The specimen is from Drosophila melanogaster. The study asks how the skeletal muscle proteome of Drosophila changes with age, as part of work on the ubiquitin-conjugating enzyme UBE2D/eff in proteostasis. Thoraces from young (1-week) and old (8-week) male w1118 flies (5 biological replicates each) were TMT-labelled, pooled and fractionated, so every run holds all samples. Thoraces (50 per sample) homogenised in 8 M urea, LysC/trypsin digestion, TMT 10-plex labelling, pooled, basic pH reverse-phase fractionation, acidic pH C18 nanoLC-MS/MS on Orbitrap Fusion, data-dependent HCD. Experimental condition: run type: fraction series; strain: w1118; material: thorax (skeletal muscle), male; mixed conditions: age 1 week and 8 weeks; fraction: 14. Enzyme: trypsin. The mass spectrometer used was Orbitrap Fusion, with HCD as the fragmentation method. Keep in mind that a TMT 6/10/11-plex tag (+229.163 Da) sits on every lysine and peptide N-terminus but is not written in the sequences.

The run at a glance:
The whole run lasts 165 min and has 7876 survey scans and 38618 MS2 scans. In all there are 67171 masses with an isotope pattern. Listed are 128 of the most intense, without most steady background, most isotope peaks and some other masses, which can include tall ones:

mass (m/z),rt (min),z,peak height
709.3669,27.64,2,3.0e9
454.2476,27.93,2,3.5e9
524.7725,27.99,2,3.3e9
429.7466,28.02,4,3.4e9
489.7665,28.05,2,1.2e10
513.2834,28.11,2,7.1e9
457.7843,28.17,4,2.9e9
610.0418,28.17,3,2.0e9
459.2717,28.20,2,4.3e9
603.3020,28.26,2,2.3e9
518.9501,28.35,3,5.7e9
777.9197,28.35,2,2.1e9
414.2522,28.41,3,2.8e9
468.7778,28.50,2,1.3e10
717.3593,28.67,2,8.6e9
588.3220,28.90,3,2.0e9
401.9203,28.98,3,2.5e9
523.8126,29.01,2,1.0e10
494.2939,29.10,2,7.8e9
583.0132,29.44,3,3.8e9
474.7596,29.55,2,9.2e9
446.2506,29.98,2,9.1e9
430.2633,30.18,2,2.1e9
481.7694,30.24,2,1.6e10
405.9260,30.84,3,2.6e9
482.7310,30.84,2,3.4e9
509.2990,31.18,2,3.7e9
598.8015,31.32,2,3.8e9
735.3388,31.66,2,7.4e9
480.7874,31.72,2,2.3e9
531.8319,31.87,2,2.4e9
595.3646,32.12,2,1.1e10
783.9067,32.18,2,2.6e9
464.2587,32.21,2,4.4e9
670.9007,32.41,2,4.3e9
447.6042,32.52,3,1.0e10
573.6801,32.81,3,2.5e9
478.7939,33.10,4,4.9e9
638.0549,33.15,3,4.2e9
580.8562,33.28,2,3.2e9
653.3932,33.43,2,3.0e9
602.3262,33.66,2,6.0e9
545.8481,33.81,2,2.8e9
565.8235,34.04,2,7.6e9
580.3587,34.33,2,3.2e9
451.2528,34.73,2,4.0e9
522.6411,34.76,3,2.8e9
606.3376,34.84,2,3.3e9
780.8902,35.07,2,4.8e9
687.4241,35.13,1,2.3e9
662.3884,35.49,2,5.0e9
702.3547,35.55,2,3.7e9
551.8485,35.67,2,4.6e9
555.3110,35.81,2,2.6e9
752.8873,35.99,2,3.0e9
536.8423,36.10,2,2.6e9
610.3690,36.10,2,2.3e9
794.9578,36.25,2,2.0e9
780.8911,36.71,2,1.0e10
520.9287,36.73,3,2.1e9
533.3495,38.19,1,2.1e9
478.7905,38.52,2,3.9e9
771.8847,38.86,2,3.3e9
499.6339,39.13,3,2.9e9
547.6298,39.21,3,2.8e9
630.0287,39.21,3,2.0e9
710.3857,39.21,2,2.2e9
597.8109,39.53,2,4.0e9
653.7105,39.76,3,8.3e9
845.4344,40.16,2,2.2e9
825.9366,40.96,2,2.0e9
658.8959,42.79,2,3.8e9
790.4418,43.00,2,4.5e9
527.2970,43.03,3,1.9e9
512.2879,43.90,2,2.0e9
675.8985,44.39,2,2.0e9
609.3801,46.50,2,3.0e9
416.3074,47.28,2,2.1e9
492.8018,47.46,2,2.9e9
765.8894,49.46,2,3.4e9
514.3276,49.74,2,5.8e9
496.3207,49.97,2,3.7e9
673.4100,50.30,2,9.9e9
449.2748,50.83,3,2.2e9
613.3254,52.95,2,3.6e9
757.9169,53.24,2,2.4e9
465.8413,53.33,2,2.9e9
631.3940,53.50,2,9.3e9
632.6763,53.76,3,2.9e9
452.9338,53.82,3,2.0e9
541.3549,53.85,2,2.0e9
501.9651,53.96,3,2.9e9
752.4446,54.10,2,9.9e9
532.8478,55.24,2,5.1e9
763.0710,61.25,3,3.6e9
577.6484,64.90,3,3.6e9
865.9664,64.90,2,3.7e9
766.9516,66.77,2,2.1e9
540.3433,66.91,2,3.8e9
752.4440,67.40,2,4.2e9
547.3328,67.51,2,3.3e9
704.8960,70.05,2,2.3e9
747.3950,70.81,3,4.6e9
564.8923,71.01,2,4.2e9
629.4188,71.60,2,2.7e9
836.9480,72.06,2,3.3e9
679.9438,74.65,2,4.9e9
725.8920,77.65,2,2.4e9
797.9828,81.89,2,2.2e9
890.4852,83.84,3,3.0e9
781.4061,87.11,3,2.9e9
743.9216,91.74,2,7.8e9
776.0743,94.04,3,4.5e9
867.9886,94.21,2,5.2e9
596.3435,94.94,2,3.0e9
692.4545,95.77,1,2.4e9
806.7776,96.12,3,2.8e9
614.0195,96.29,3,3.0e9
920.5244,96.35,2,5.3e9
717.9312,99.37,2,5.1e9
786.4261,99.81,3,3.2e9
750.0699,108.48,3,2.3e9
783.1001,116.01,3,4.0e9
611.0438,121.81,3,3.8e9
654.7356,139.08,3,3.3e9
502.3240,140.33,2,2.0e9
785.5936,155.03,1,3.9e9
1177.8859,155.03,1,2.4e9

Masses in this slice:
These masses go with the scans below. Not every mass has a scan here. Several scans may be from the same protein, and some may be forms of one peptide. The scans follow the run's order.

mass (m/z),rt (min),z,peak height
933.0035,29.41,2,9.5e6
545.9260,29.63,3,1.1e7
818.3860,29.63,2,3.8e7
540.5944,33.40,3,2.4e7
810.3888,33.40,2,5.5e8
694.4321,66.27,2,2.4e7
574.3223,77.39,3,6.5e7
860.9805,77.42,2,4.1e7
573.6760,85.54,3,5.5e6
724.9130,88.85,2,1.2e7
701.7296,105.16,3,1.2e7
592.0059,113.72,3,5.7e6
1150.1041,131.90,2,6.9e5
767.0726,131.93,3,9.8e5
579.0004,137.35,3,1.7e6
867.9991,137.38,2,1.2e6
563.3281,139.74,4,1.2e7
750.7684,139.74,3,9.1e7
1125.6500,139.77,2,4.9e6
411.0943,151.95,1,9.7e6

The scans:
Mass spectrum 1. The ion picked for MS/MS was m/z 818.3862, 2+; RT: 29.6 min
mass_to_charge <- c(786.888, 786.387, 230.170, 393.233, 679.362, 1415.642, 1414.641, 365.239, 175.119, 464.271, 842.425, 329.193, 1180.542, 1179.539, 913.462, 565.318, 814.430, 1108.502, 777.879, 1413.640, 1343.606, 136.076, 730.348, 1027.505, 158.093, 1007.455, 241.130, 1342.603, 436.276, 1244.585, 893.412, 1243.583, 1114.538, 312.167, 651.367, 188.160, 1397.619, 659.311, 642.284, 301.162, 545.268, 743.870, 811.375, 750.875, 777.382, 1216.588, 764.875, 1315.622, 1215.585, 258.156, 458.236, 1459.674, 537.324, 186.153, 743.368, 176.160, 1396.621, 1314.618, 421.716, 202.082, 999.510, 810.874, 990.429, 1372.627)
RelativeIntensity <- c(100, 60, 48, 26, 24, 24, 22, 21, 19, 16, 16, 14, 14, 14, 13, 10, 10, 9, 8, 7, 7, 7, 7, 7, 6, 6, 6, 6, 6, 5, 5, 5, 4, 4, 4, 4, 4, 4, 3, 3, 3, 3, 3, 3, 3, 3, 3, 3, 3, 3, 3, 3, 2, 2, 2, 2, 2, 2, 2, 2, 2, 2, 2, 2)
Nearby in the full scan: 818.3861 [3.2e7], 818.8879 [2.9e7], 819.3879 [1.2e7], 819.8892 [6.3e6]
Matched peaks: {"y1 +R": 175.119, "b1 +Y": 393.233, "b2 +A": 464.271, "b3 +T": 565.318, "b4 +N": 679.362, "b5 +Y": 842.425, "b6 +A": 913.462, "b7 +N": 1027.505, "b8 +S": 1114.538, "b9 +E": 1243.583, "b10 +A": 1314.618, "y1-NH3": 158.093, "y2-CH4SO": 258.156, "y3-CH4SO": 329.193, "y4-CH4SO": 458.236, "y5-CH4SO": 545.268, "y6-CH4SO": 659.311, "y7-CH4SO": 730.348, "y8-CH4SO": 893.412, "y9-CH4SO": 1007.455, "y10-CH4SO": 1108.502, "y11-CH4SO": 1179.539, "a1": 365.239, "a2": 436.276, "a3": 537.324, "a4": 651.367, "a5": 814.430, "a7": 999.510, "a9": 1215.585, "p-CH4SO++": 786.387, "Y immonium": 136.076, "whole tag": 230.170, "p-CH4SO++ M+1": 786.888, "y11-CH4SO M+1": 1180.542, "a9 M+1": 1216.588, "b9 M+1": 1244.585, "b10 M+1": 1315.622}
Assignment: YATNYANSEAM[Oxidation]R
Match confidence: secure, 99%

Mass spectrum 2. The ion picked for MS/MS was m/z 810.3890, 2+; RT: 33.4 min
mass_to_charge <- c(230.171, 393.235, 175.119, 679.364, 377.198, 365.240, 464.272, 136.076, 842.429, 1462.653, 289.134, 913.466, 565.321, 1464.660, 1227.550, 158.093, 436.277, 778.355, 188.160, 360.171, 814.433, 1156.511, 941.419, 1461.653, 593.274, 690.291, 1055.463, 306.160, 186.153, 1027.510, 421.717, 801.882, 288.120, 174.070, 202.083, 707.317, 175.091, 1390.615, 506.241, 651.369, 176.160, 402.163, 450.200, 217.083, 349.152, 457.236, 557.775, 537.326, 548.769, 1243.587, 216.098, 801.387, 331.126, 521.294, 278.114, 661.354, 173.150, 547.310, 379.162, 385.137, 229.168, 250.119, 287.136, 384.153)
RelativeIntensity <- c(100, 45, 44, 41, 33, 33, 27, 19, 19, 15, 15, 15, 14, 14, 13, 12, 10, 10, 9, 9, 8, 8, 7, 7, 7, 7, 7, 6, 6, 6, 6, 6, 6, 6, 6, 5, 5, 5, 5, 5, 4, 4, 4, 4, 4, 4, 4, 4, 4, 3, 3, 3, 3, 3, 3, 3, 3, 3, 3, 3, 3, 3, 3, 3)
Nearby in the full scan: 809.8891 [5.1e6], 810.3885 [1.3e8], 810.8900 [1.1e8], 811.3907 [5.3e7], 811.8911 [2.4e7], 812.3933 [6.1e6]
Relative to scan 1, the neutral mass is about 15.99 Da lighter. Recurring here: scan 1's b2, b3, b4, b5, b6, b7, b9 and y1.
Matched peaks: {"y1 +R": 175.119, "y2 +M": 306.160, "y3 +A": 377.198, "y4 +E": 506.241, "y5 +S": 593.274, "y6 +N": 707.317, "y7 +A": 778.355, "y8 +Y": 941.419, "y9 +N": 1055.463, "y10 +T": 1156.511, "y11 +A": 1227.550, "b1 +Y": 393.235, "b2 +A": 464.272, "b3 +T": 565.321, "b4 +N": 679.364, "b5 +Y": 842.429, "b6 +A": 913.466, "b7 +N": 1027.510, "b9 +SE": 1243.587, "y1-NH3": 158.093, "y2-NH3": 289.134, "y3-NH3": 360.171, "y6-NH3": 690.291, "b3-H2O": 547.310, "b4-H2O": 661.354, "a1": 365.240, "a2": 436.277, "a3": 537.326, "a4": 651.369, "a5": 814.433, "p-H2O++": 801.387, "p-NH3++": 801.882, "internal NS": 202.083, "internal TN": 216.098, "internal SE": 217.083, "internal NY-CO": 250.119, "internal NY": 278.114, "internal ATN": 287.136, "internal SEA": 288.120, "internal NSE": 331.126, "internal NYA": 349.152, "internal TNY": 379.162, "internal ANSE": 402.163, "internal ATNY": 450.200, "Y immonium": 136.076, "whole tag": 230.171}
Assignment: YATNYANSEAMR
Match confidence: secure, 99%

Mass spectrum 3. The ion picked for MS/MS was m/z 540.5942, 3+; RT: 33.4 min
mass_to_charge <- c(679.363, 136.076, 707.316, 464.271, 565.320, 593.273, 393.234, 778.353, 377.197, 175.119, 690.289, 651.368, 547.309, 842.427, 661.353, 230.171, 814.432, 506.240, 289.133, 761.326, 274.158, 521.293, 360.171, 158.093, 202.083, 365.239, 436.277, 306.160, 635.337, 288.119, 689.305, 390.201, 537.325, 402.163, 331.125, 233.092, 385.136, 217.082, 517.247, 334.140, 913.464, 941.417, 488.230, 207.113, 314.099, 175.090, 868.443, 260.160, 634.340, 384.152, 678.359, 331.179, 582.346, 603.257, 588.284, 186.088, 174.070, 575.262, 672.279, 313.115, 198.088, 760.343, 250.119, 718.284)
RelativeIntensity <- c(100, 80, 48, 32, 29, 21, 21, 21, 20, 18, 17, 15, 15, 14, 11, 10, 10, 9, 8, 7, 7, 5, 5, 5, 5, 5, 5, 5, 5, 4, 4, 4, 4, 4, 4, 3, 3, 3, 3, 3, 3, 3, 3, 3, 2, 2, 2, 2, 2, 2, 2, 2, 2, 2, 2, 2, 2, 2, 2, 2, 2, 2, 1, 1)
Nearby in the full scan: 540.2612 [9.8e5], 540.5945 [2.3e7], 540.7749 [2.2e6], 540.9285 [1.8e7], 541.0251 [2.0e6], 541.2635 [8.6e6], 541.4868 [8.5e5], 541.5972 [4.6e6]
Same neutral mass as scan 2, at another charge and at about the same time. Shared peaks include that scan's y1, y2, y3, y4, y5, y6, y7 and y8.
Matched peaks: {"y1 +R": 175.119, "y2 +M": 306.160, "y3 +A": 377.197, "y4 +E": 506.240, "y5 +S": 593.273, "y6 +N": 707.316, "y7 +A": 778.353, "y8 +Y": 941.417, "b1 +Y": 393.234, "b2 +A": 464.271, "b3 +T": 565.320, "b4 +N": 679.363, "b5 +Y": 842.427, "b6 +A": 913.464, "y1-NH3": 158.093, "y2-NH3": 289.133, "y3-NH3": 360.171, "y4-H2O": 488.230, "y5-H2O": 575.262, "y6-H2O": 689.305, "y6-NH3": 690.289, "y7-H2O": 760.343, "y7-NH3": 761.326, "b3-H2O": 547.309, "b4-H2O": 661.353, "a1": 365.239, "a2": 436.277, "a3": 537.325, "a4": 651.368, "a5": 814.432, "internal AN": 186.088, "internal NS": 202.083, "internal SE": 217.082, "internal SEA": 288.119, "internal NSE-H2O": 313.115, "internal NSE": 331.125, "internal ANSE": 402.163, "Y immonium": 136.076, "whole tag": 230.171}
Assignment: YATNYANSEAMR
Match confidence: secure, 99%

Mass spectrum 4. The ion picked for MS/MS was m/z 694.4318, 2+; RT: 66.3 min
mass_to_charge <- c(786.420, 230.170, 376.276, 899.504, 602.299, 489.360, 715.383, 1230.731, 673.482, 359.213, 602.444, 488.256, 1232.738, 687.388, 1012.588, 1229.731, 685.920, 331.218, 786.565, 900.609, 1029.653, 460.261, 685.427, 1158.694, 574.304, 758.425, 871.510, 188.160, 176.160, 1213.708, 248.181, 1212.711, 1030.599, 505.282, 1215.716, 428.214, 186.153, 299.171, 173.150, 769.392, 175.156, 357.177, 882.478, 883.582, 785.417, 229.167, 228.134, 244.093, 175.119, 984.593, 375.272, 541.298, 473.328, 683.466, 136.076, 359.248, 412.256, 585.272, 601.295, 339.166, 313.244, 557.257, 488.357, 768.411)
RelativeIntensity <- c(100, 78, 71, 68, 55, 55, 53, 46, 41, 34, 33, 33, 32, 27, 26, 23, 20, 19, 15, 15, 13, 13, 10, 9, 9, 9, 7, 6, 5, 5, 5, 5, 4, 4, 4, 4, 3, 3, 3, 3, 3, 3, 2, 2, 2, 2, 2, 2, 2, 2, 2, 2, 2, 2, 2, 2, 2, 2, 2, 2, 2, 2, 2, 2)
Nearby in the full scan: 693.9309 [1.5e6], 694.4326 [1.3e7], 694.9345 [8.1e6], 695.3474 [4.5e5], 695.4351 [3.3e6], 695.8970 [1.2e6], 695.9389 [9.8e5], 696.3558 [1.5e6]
Matched peaks: {"y1 +K": 376.276, "y2 +I": 489.360, "y3 +I": 602.444, "y4 +A": 673.482, "y5 +L": 786.565, "y6 +N": 900.609, "y7 +E": 1029.653, "b1 +E": 359.213, "b2 +E": 488.256, "b3 +N": 602.299, "b4 +L": 715.383, "b5 +A": 786.420, "b6 +I": 899.504, "b7 +I": 1012.588, "y1-NH3": 359.248, "y6-NH3": 883.582, "b3-NH3": 585.272, "b5-H2O": 768.411, "b5-NH3": 769.392, "b6-NH3": 882.478, "a1": 331.218, "a2": 460.261, "a3": 574.304, "a4": 687.388, "a5": 758.425, "a6": 871.510, "a7": 984.593, "p-H2O++": 685.427, "p-NH3++": 685.920, "internal NL": 228.134, "internal EN": 244.093, "internal NLA": 299.171, "internal ENL-H2O": 339.166, "internal ENL": 357.177, "internal NLAI": 412.256, "internal ENLA": 428.214, "whole tag": 230.170}
Assignment: EENLAIIK
Match confidence: secure, 99%

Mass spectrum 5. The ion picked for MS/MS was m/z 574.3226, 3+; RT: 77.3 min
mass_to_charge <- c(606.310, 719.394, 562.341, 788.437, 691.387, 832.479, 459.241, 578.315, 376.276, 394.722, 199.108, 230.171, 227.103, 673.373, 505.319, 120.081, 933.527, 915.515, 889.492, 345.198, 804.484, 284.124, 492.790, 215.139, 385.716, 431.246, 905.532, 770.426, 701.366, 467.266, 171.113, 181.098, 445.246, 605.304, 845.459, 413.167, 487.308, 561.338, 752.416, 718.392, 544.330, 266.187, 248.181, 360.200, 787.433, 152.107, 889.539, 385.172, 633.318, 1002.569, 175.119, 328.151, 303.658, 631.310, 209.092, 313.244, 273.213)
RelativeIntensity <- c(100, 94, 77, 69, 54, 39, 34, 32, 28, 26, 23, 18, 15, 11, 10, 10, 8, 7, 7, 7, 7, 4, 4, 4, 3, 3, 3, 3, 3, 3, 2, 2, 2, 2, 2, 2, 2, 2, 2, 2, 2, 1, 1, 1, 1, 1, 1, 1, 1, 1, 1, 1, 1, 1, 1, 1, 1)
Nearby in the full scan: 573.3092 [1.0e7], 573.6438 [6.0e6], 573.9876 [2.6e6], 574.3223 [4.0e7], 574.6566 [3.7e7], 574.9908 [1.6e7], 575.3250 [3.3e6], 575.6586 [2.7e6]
Matched peaks: {"y1 +K": 376.276, "y2 +E": 505.319, "y3 +G": 562.341, "y4 +E": 691.387, "y5 +P": 788.437, "y5++": 394.722, "y6 +T": 889.492, "y6++": 445.246, "y7 +L": 1002.569, "b1 +D": 345.198, "b2 +N": 459.241, "b3 +F": 606.310, "b4 +L": 719.394, "b5 +L": 832.479, "b6 +T": 933.527, "y2-H2O": 487.308, "y3-H2O": 544.330, "y4-H2O": 673.373, "y5-H2O": 770.426, "y5-H2O++": 385.716, "b6-H2O": 915.515, "a2": 431.246, "a3": 578.315, "a5": 804.484, "a6": 905.532, "internal TP-CO": 171.113, "internal TP-H2O": 181.098, "internal TP": 199.108, "internal PE-H2O": 209.092, "internal LT": 215.139, "internal PE": 227.103, "internal PEG": 284.124, "internal TPE": 328.151, "internal TPEG": 385.172, "internal PEGE": 413.167, "F immonium": 120.081, "whole tag": 230.171}
Assignment: DNFLLTPEGEK
Match confidence: secure, 99%

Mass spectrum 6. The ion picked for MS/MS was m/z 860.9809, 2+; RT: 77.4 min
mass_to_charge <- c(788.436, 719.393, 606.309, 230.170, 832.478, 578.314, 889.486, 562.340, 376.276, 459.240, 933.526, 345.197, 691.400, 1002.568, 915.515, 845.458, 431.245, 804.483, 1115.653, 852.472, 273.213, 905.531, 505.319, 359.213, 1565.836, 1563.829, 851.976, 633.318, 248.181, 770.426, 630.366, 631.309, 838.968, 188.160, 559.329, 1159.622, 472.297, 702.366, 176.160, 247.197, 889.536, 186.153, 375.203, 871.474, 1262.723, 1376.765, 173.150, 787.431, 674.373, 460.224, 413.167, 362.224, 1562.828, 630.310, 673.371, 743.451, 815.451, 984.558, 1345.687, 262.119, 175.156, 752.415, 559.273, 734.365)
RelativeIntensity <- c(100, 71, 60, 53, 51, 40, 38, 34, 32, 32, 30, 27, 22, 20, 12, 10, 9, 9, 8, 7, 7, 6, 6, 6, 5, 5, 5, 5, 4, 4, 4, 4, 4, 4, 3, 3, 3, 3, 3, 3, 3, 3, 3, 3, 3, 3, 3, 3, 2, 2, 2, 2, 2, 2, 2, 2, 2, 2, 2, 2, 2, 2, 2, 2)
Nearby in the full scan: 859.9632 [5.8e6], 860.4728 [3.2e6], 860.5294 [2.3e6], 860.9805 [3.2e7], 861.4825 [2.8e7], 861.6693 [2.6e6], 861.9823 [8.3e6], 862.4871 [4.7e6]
The same neutral mass as scan 5, in a different charge state and at about the same time. Shared peaks include scan 5's b5, b6, y1, y2, y3, y5, y6 and y7.
Matched peaks: {"y1 +K": 376.276, "y2 +E": 505.319, "y3 +G": 562.340, "y5 +PE": 788.436, "y6 +T": 889.486, "y7 +L": 1002.568, "y8 +L": 1115.653, "y9 +F": 1262.723, "y10 +N": 1376.765, "b1 +D": 345.197, "b2 +N": 459.240, "b3 +F": 606.309, "b4 +L": 719.393, "b5 +L": 832.478, "b6 +T": 933.526, "b8 +PE": 1159.622, "b10 +GE": 1345.687, "y4-H2O": 673.371, "y5-H2O": 770.426, "y6-H2O": 871.474, "y7-H2O": 984.558, "b4-NH3": 702.366, "b5-NH3": 815.451, "b6-H2O": 915.515, "a2": 431.245, "a3": 578.314, "a4": 691.400, "a5": 804.483, "a6": 905.531, "p-H2O++": 851.976, "p-NH3++": 852.472, "internal NF": 262.119, "internal NFL": 375.203, "internal PEGE": 413.167, "whole tag": 230.170}
Assignment: DNFLLTPEGEK
Match confidence: secure, 99%

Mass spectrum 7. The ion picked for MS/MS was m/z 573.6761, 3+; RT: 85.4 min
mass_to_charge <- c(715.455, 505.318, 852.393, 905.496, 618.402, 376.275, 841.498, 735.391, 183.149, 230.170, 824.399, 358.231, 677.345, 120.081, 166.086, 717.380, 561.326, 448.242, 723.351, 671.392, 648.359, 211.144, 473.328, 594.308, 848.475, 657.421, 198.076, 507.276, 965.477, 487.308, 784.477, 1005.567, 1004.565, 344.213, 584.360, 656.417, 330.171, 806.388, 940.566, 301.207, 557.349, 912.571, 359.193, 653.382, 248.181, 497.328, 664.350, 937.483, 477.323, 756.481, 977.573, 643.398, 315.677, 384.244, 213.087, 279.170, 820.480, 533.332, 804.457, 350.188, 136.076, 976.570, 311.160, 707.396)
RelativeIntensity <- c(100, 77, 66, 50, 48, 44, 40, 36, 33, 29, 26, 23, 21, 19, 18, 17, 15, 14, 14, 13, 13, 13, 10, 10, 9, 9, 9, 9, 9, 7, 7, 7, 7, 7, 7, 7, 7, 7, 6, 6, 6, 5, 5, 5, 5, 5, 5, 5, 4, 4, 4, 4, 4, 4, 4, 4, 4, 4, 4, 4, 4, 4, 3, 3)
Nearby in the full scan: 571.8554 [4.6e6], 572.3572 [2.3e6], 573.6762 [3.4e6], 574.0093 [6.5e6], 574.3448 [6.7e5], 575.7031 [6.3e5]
Matched peaks: {"y1 +K": 376.275, "y2 +E": 505.318, "y3 +L": 618.402, "y4 +P": 715.455, "y4++": 358.231, "b1 +A": 301.207, "b2 +M[Oxidation]": 448.242, "b3 +L": 561.326, "b4 +S": 648.359, "b5 +S": 735.391, "b6 +I": 848.475, "b7 +G": 905.496, "b8 +V": 1004.565, "y2-H2O": 487.308, "b2-CH4SO": 384.244, "b3-CH4SO": 497.328, "b4-CH4SO": 584.360, "b5-CH4SO": 671.392, "b5-H2O": 717.380, "b6-CH4SO": 784.477, "b7-CH4SO": 841.498, "b8-CH4SO": 940.566, "a3": 533.332, "a5": 707.396, "a6": 820.480, "a8": 976.570, "internal PL-CO": 183.149, "internal PL": 211.144, "whole tag": 230.170, "a8 M+1": 977.573, "b8 M+1": 1005.567}
Assignment: AM[Oxidation]LSSIGVPLEK
Match confidence: secure, 99%

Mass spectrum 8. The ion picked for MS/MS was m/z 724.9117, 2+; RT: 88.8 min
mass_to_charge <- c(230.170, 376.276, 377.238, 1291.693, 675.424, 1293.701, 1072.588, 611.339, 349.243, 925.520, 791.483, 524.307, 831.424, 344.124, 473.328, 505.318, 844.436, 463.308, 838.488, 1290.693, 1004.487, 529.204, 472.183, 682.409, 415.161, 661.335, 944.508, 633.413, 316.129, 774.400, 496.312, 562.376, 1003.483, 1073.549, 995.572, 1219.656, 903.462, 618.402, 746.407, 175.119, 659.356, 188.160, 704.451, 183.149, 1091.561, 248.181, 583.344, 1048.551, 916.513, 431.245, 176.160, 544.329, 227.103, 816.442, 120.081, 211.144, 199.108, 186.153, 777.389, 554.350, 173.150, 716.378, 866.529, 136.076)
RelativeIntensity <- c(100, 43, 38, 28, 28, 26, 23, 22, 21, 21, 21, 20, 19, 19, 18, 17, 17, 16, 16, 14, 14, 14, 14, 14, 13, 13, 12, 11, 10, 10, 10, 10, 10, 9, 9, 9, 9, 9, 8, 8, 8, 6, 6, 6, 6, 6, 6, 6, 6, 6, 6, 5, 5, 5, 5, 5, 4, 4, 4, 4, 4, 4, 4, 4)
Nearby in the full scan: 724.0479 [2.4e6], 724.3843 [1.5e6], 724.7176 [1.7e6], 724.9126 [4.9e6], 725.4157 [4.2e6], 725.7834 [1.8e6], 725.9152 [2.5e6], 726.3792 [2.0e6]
Matched peaks: {"y1 +K": 376.276, "y2 +E": 505.318, "y3 +L": 618.402, "y4 +G": 675.424, "y5 +Y": 838.488, "y6 +S": 925.520, "y7 +F": 1072.588, "b1 +F": 377.238, "b2 +F": 524.307, "b3 +S": 611.339, "b4 +Y": 774.400, "b5 +G": 831.424, "b6 +L": 944.508, "b7 +E": 1073.549, "a1": 349.243, "a2": 496.312, "a3": 583.344, "a4": 746.407, "a6": 916.513, "F immonium": 120.081, "Y immonium": 136.076, "whole tag": 230.170}
Assignment: FFSYGLEK
Match confidence: secure, 99%

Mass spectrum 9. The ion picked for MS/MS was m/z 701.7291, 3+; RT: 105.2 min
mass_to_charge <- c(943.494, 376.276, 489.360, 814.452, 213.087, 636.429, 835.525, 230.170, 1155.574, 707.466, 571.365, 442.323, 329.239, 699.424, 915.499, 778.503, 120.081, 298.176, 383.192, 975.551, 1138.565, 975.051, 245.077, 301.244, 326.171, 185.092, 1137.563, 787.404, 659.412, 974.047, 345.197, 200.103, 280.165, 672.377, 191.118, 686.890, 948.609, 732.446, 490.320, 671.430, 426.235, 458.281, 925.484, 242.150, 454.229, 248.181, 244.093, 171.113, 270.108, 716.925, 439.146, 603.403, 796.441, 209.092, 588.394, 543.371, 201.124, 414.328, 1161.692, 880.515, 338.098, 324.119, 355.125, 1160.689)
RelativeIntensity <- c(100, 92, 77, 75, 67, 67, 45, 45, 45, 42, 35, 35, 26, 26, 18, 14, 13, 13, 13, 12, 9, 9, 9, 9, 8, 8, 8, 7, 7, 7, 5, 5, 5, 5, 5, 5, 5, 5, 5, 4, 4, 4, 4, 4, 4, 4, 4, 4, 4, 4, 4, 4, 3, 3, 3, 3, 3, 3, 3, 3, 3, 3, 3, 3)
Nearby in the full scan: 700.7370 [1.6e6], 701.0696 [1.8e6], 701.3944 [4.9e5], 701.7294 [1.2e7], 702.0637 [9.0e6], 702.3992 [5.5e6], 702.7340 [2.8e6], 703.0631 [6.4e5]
Matched peaks: {"y1 +K": 376.276, "y2 +L": 489.360, "y3 +F": 636.429, "y4 +A": 707.466, "y5 +A": 778.503, "y6 +G": 835.525, "y7 +I": 948.609, "y9 +PD": 1160.689, "b1 +V": 329.239, "b2 +I": 442.323, "b3 +E": 571.365, "b4 +Q": 699.424, "b5 +D": 814.452, "b6 +E": 943.494, "b8 +PD": 1155.574, "b5-H2O": 796.441, "b6-H2O": 925.484, "b8-H2O": 1137.563, "a1": 301.244, "a2": 414.328, "a3": 543.371, "a4": 671.430, "a6": 915.499, "internal IG": 171.113, "internal PD-CO": 185.092, "internal GAA": 200.103, "internal PD": 213.087, "internal IGA": 242.150, "internal QD": 244.093, "internal DE": 245.077, "internal PDI": 326.171, "internal PDIG": 383.192, "internal PDIGA": 454.229, "F immonium": 120.081, "whole tag": 230.170, "b8-H2O M+1": 1138.565, "y9 M+1": 1161.692}
Assignment: VIEQDEPDIGAAFLK
Match confidence: secure, 99%

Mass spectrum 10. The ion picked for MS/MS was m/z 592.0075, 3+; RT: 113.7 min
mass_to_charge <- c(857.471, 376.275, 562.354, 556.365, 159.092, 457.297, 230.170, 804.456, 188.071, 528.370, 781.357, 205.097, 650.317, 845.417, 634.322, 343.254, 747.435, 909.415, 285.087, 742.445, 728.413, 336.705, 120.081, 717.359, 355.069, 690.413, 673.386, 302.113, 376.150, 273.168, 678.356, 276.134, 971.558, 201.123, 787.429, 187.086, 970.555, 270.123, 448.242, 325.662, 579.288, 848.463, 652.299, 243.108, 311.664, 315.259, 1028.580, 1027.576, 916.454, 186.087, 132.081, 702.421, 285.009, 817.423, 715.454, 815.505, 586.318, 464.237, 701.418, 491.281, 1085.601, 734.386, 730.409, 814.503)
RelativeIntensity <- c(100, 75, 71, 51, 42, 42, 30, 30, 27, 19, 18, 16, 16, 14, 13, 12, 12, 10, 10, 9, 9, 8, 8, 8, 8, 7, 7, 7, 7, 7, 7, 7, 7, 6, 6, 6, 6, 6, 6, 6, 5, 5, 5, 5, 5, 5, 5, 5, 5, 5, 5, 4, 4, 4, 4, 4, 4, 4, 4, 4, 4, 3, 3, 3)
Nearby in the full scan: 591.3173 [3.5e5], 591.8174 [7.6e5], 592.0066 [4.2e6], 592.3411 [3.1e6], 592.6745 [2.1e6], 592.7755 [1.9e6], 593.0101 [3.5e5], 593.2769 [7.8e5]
Matched peaks: {"y1 +K": 376.275, "y2 +W": 562.354, "y3 +Q": 690.413, "y4 +G": 747.435, "y5 +G": 804.456, "b1 +L": 343.254, "b2 +N": 457.297, "b3 +V": 556.365, "b4 +W": 742.445, "b5 +D": 857.471, "b6 +I": 970.555, "b7 +G": 1027.576, "y2-NH3++": 273.168, "y3-NH3": 673.386, "y4-NH3": 730.409, "y5-NH3": 787.429, "a1": 315.259, "a3": 528.370, "internal GQ": 186.087, "internal GGQ": 243.108, "internal WD": 302.113, "W immonium": 159.092, "whole tag": 230.170, "b6 M+1": 971.558, "b7 M+1": 1028.580}
Assignment: LNVWDIGGQWK
Match confidence: secure, 99%

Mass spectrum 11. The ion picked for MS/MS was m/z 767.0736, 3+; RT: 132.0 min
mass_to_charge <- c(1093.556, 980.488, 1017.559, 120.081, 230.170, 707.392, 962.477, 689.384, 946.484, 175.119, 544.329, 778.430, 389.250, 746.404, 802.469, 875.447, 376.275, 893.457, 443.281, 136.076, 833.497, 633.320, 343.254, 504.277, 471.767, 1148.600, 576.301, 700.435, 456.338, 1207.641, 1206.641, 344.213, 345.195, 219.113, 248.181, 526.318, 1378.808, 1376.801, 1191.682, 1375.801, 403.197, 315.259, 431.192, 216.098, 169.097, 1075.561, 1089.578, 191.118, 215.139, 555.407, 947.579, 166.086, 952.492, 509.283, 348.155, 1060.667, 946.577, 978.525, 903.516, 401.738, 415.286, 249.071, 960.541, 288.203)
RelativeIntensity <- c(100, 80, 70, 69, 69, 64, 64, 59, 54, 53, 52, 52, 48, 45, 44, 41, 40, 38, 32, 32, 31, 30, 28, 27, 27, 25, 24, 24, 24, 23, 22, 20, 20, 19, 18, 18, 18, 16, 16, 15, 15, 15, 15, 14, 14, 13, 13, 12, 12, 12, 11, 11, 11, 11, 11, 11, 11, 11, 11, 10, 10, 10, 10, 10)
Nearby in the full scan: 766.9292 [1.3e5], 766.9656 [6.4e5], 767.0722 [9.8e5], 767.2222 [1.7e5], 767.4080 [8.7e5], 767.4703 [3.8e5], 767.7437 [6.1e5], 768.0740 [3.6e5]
Matched peaks: {"y1 +R": 175.119, "y2 +I": 288.203, "y3 +T": 389.250, "y4 +D": 504.277, "y5 +E": 633.320, "y6 +I": 746.404, "y7 +E": 875.447, "y8 +A": 946.484, "b1 +N": 344.213, "b2 +V": 443.281, "b3 +T": 544.329, "b4 +Y": 707.392, "b5 +A": 778.430, "b6 +D": 893.457, "b7 +S": 980.488, "b3-H2O": 526.318, "b4-H2O": 689.384, "b7-H2O": 962.477, "b8-H2O": 1075.561, "a2": 415.286, "a7": 952.492, "internal FA-CO": 191.118, "internal TI": 215.139, "internal FA": 219.113, "internal FAE": 348.155, "F immonium": 120.081, "Y immonium": 136.076, "whole tag": 230.170}
Assignment: NVTYADSLIFAEIEDTIR
Match confidence: secure, 99%
Likely interfering peptide: LLVYDILVAER (2+, m/z 766.97): b2 456.338, b3 555.407, y6 700.435, b5 833.497, b6 946.577, y8 978.525

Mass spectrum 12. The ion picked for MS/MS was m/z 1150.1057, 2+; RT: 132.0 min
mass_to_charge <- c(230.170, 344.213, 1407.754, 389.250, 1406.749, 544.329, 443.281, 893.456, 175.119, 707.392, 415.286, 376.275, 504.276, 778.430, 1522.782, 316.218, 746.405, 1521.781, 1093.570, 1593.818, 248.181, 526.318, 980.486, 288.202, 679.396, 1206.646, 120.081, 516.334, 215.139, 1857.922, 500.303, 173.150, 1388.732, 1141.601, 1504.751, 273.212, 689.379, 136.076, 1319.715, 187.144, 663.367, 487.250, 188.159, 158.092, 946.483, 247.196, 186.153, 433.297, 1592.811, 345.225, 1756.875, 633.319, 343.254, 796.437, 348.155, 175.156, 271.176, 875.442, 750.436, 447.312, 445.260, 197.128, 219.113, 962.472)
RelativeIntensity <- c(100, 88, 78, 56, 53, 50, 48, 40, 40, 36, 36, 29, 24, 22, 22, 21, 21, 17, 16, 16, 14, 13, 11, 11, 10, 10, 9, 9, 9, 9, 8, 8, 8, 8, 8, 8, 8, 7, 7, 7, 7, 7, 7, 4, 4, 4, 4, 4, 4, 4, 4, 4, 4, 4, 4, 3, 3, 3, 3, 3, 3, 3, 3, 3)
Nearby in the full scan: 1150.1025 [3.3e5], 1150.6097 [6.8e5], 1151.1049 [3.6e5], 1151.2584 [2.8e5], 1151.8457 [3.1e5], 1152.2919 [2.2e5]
The same neutral mass as scan 11, in a different charge state and at about the same time. Shared peaks include that scan's y1, y2, y3, y4, y5, y6, y7 and y8.
Matched peaks: {"y1 +R": 175.119, "y2 +I": 288.202, "y3 +T": 389.250, "y4 +D": 504.276, "y5 +E": 633.319, "y6 +I": 746.405, "y7 +E": 875.442, "y8 +A": 946.483, "y11 +LIF": 1319.715, "y12 +S": 1406.749, "y13 +D": 1521.781, "y14 +A": 1592.811, "b1 +N": 344.213, "b2 +V": 443.281, "b3 +T": 544.329, "b4 +Y": 707.392, "b5 +A": 778.430, "b6 +D": 893.456, "b7 +S": 980.486, "b8 +L": 1093.570, "b9 +I": 1206.646, "y1-NH3": 158.092, "y2-NH3": 271.176, "y4-NH3": 487.250, "y12-H2O": 1388.732, "y13-NH3": 1504.751, "b3-H2O": 526.318, "b4-H2O": 689.379, "b7-H2O": 962.472, "a1": 316.218, "a2": 415.286, "a3": 516.334, "a4": 679.396, "a5": 750.436, "internal TI-CO": 187.144, "internal TI-H2O": 197.128, "internal TI": 215.139, "internal FA": 219.113, "internal FAE": 348.155, "F immonium": 120.081, "Y immonium": 136.076, "whole tag": 230.170, "y12 M+1": 1407.754, "y13 M+1": 1522.782}
Assignment: NVTYADSLIFAEIEDTIR
Match confidence: secure, 99%

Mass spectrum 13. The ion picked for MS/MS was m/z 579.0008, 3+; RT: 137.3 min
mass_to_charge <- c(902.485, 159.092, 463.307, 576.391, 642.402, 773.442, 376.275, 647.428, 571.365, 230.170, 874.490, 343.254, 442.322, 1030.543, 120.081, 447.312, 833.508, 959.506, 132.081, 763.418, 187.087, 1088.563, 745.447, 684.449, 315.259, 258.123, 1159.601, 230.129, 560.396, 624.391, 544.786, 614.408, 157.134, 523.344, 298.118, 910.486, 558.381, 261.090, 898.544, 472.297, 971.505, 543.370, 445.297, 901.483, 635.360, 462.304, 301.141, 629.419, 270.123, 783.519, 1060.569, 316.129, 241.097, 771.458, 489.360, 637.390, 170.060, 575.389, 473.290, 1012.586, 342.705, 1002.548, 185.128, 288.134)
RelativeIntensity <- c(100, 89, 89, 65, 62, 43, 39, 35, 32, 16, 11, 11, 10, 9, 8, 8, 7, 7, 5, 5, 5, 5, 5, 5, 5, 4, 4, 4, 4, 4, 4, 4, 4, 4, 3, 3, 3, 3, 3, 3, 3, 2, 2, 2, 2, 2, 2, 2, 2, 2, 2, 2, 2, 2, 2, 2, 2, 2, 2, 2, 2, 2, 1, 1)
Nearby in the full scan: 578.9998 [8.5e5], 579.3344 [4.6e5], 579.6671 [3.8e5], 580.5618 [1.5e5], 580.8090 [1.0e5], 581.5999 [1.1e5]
Matched peaks: {"y1 +K": 376.275, "y2 +S": 463.307, "y3 +L": 576.391, "y4 +A": 647.428, "y5 +W": 833.508, "b1 +I": 343.254, "b2 +V": 442.322, "b3 +E": 571.365, "b4 +A": 642.402, "b5 +M": 773.442, "b6 +E": 902.485, "b7 +W": 1088.563, "b8 +A": 1159.601, "y2-H2O": 445.297, "y3-H2O": 558.381, "y4-H2O": 629.419, "b4-H2O": 624.391, "a1": 315.259, "a3": 543.370, "a4": 614.408, "a5": 745.447, "a6": 874.490, "a7": 1060.569, "internal AL-CO": 157.134, "internal AL": 185.128, "internal WA-CO": 230.129, "internal WA": 258.123, "internal ME": 261.090, "internal EW-CO": 288.134, "internal EW-H2O": 298.118, "internal EW": 316.129, "W immonium": 159.092, "whole tag": 230.170}
Assignment: IVEAMEWALSK
Match confidence: secure, 99%

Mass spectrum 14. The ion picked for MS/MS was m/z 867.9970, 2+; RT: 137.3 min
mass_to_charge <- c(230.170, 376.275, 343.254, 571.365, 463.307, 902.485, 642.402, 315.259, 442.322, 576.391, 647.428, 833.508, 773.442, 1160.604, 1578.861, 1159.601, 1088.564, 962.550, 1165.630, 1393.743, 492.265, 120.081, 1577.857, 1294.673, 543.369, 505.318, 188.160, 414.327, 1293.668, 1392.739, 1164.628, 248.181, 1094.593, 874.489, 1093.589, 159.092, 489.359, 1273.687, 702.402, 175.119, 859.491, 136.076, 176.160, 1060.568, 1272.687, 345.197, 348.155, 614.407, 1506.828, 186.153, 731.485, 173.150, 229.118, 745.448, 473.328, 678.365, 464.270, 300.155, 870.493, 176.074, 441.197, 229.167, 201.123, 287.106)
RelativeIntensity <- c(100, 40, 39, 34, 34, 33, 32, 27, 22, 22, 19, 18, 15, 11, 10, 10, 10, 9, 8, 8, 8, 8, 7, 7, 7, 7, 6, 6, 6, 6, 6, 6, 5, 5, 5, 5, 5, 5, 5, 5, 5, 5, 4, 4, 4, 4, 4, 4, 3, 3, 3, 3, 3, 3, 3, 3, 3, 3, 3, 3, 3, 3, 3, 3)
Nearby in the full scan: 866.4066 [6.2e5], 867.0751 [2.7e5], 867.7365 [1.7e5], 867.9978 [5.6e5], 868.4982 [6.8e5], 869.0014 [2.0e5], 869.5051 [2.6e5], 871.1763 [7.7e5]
Same neutral mass as scan 13, in a different charge state and at about the same time. Recurring here: that scan's b6, b7, b8, y1, y2, y3, y4 and y5.
Matched peaks: {"y1 +K": 376.275, "y2 +S": 463.307, "y3 +L": 576.391, "y4 +A": 647.428, "y5 +W": 833.508, "y6 +E": 962.550, "y7 +M": 1093.589, "y8 +A": 1164.628, "y9 +E": 1293.668, "y10 +V": 1392.739, "b1 +I": 343.254, "b2 +V": 442.322, "b3 +E": 571.365, "b4 +A": 642.402, "b5 +M": 773.442, "b6 +E": 902.485, "b7 +W": 1088.564, "b8 +A": 1159.601, "b9 +L": 1272.687, "a1": 315.259, "a2": 414.327, "a3": 543.369, "a4": 614.407, "a5": 745.448, "a6": 874.489, "a7": 1060.568, "p-NH3++": 859.491, "internal LS": 201.123, "internal VE": 229.118, "internal VEA": 300.155, "W immonium": 159.092, "whole tag": 230.170, "y7 M+1": 1094.593, "b8 M+1": 1160.604, "y8 M+1": 1165.630, "b9 M+1": 1273.687, "y9 M+1": 1294.673, "y10 M+1": 1393.743}
Assignment: IVEAMEWALSK
Match confidence: secure, 99%

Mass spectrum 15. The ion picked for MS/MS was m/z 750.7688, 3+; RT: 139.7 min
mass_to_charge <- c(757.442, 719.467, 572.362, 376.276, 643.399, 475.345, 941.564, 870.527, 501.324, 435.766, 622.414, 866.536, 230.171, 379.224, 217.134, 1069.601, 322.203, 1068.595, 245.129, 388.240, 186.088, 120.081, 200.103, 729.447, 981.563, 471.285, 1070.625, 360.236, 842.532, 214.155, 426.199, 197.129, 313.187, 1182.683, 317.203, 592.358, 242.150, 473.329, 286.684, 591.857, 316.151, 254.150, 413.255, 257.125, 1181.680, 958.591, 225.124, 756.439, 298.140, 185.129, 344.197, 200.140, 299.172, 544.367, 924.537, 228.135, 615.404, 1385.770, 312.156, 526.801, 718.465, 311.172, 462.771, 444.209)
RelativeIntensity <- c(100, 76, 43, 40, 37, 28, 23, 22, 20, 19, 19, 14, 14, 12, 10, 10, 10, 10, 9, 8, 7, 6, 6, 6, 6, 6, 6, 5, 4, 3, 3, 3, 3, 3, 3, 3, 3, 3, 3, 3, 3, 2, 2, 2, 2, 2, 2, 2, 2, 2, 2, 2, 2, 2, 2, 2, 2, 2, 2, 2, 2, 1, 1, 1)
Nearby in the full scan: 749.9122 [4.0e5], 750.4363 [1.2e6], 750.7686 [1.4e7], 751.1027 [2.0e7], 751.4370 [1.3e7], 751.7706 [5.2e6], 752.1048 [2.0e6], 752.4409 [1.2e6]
Matched peaks: {"y1 +K": 376.276, "y2 +V": 475.345, "y3 +F": 622.414, "y4 +P": 719.467, "y4++": 360.236, "y5 +F": 866.536, "y6 +D": 981.563, "y7 +S": 1068.595, "y8 +L": 1181.680, "b1 +S": 317.203, "b2 +A": 388.240, "b3 +L": 501.324, "b4 +A": 572.362, "b5 +A": 643.399, "b6 +N": 757.442, "b7 +L": 870.527, "b8 +A": 941.564, "b8-NH3": 924.537, "a3": 473.329, "a4": 544.367, "a5": 615.404, "a6": 729.447, "a7": 842.532, "internal AL": 185.129, "internal AN": 186.088, "internal AQ": 200.103, "internal NL-CO": 200.140, "internal QL-CO": 214.155, "internal FP-CO": 217.134, "internal NL": 228.135, "internal QL": 242.150, "internal FP": 245.129, "internal AAN": 257.125, "internal LSD-H2O": 298.140, "internal ANL": 299.172, "internal LAQ": 313.187, "internal LSD": 316.151, "internal PFV": 344.197, "internal QLSD": 444.209, "F immonium": 120.081, "whole tag": 230.171, "y7 M+1": 1069.601, "y8 M+1": 1182.683}
Assignment: SALAANLAQLSDFPFVK
Match confidence: secure, 99%

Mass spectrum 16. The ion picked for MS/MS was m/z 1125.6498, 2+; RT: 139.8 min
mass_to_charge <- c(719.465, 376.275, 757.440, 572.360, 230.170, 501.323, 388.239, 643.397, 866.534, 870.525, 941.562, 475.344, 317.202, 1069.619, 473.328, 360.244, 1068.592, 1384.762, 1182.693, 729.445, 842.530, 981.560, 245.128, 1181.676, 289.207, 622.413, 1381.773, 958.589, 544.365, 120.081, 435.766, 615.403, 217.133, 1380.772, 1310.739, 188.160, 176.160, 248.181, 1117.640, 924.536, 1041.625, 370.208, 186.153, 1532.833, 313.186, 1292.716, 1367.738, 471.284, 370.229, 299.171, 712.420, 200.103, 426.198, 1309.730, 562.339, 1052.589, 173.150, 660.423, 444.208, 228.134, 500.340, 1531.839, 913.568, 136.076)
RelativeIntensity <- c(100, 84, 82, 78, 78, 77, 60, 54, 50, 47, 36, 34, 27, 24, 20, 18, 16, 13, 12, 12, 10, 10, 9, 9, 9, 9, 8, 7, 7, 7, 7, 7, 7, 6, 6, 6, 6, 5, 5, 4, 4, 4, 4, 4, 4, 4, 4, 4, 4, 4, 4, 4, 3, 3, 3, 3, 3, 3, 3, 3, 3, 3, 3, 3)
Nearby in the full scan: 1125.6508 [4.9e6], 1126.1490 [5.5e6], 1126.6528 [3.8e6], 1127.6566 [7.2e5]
The same neutral mass as scan 15, at another charge and at about the same time. Shared peaks include that scan's y1, y2, y3, y4, y5, y6, y7 and y8.
Matched peaks: {"y1 +K": 376.275, "y2 +V": 475.344, "y3 +F": 622.413, "y4 +P": 719.465, "y5 +F": 866.534, "y6 +D": 981.560, "y7 +S": 1068.592, "y8 +L": 1181.676, "y9 +Q": 1309.730, "y10 +A": 1380.772, "b1 +S": 317.202, "b2 +A": 388.239, "b3 +L": 501.323, "b4 +A": 572.360, "b5 +A": 643.397, "b6 +N": 757.440, "b7 +L": 870.525, "b8 +A": 941.562, "b9 +Q": 1069.619, "b10 +L": 1182.693, "b12 +SD": 1384.762, "b13 +F": 1531.839, "y9-NH3": 1292.716, "b2-H2O": 370.229, "b8-NH3": 924.536, "b9-NH3": 1052.589, "b12-NH3": 1367.738, "a1": 289.207, "a2": 360.244, "a3": 473.328, "a4": 544.365, "a5": 615.403, "a6": 729.445, "a7": 842.530, "a8": 913.568, "a9": 1041.625, "internal AQ": 200.103, "internal FP-CO": 217.133, "internal NL": 228.134, "internal FP": 245.128, "internal ANL": 299.171, "internal LAQ": 313.186, "internal LAAN": 370.208, "internal QLSD": 444.208, "F immonium": 120.081, "whole tag": 230.170, "y10 M+1": 1381.773, "b13 M+1": 1532.833}
Assignment: SALAANLAQLSDFPFVK
Match confidence: secure, 99%

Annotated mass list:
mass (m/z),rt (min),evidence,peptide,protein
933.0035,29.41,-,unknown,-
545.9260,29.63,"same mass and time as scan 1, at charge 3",YATNYANSEAM[Oxidation]R,"Trans-1,2-dihydrobenzene-1,2-diol dehydrogenase (Q9VQB4)"
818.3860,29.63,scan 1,YATNYANSEAM[Oxidation]R,"Trans-1,2-dihydrobenzene-1,2-diol dehydrogenase (Q9VQB4)"
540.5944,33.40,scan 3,YATNYANSEAMR,"Trans-1,2-dihydrobenzene-1,2-diol dehydrogenase (Q9VQB4)"
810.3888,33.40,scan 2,YATNYANSEAMR,"Trans-1,2-dihydrobenzene-1,2-diol dehydrogenase (Q9VQB4)"
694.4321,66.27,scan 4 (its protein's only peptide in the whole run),EENLAIIK,Asm (rests on one peptide)
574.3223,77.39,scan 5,DNFLLTPEGEK,TyrRS
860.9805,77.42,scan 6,DNFLLTPEGEK,TyrRS
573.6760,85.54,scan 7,AM[Oxidation]LSSIGVPLEK,TyrRS
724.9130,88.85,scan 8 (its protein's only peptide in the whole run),FFSYGLEK,larp (rests on one peptide)
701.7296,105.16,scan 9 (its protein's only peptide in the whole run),VIEQDEPDIGAAFLK,Asap (rests on one peptide)
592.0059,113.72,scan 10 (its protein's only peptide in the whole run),LNVWDIGGQWK,dnd (rests on one peptide)
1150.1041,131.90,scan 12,NVTYADSLIFAEIEDTIR,"Trans-1,2-dihydrobenzene-1,2-diol dehydrogenase (Q9VQB4)"
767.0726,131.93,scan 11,NVTYADSLIFAEIEDTIR,"Trans-1,2-dihydrobenzene-1,2-diol dehydrogenase (Q9VQB4)"
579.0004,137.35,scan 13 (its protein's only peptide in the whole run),IVEAMEWALSK,apyrase (Q9VZ33) (rests on one peptide)
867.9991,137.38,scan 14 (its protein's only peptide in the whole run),IVEAMEWALSK,apyrase (Q9VZ33) (rests on one peptide)
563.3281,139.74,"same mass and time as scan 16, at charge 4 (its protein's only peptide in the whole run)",SALAANLAQLSDFPFVK,Nsf2 (rests on one peptide)
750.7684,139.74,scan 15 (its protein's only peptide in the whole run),SALAANLAQLSDFPFVK,Nsf2 (rests on one peptide)
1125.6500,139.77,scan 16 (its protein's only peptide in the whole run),SALAANLAQLSDFPFVK,Nsf2 (rests on one peptide)
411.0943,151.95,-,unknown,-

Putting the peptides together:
- Scans 1, 2, 3, 11 and 12: 2 peptides of Trans-1,2-dihydrobenzene-1,2-diol dehydrogenase (Dmel\CG3609, Q9VQB4). These scans cover residues 276-287 and 306-323 of its 335 residues.
- Scans 5, 6 and 7: 2 peptides of Tyrosine--tRNA ligase (TyrRS, Q9VV60). These scans cover residues 102-113 and 504-514 of its 525 residues.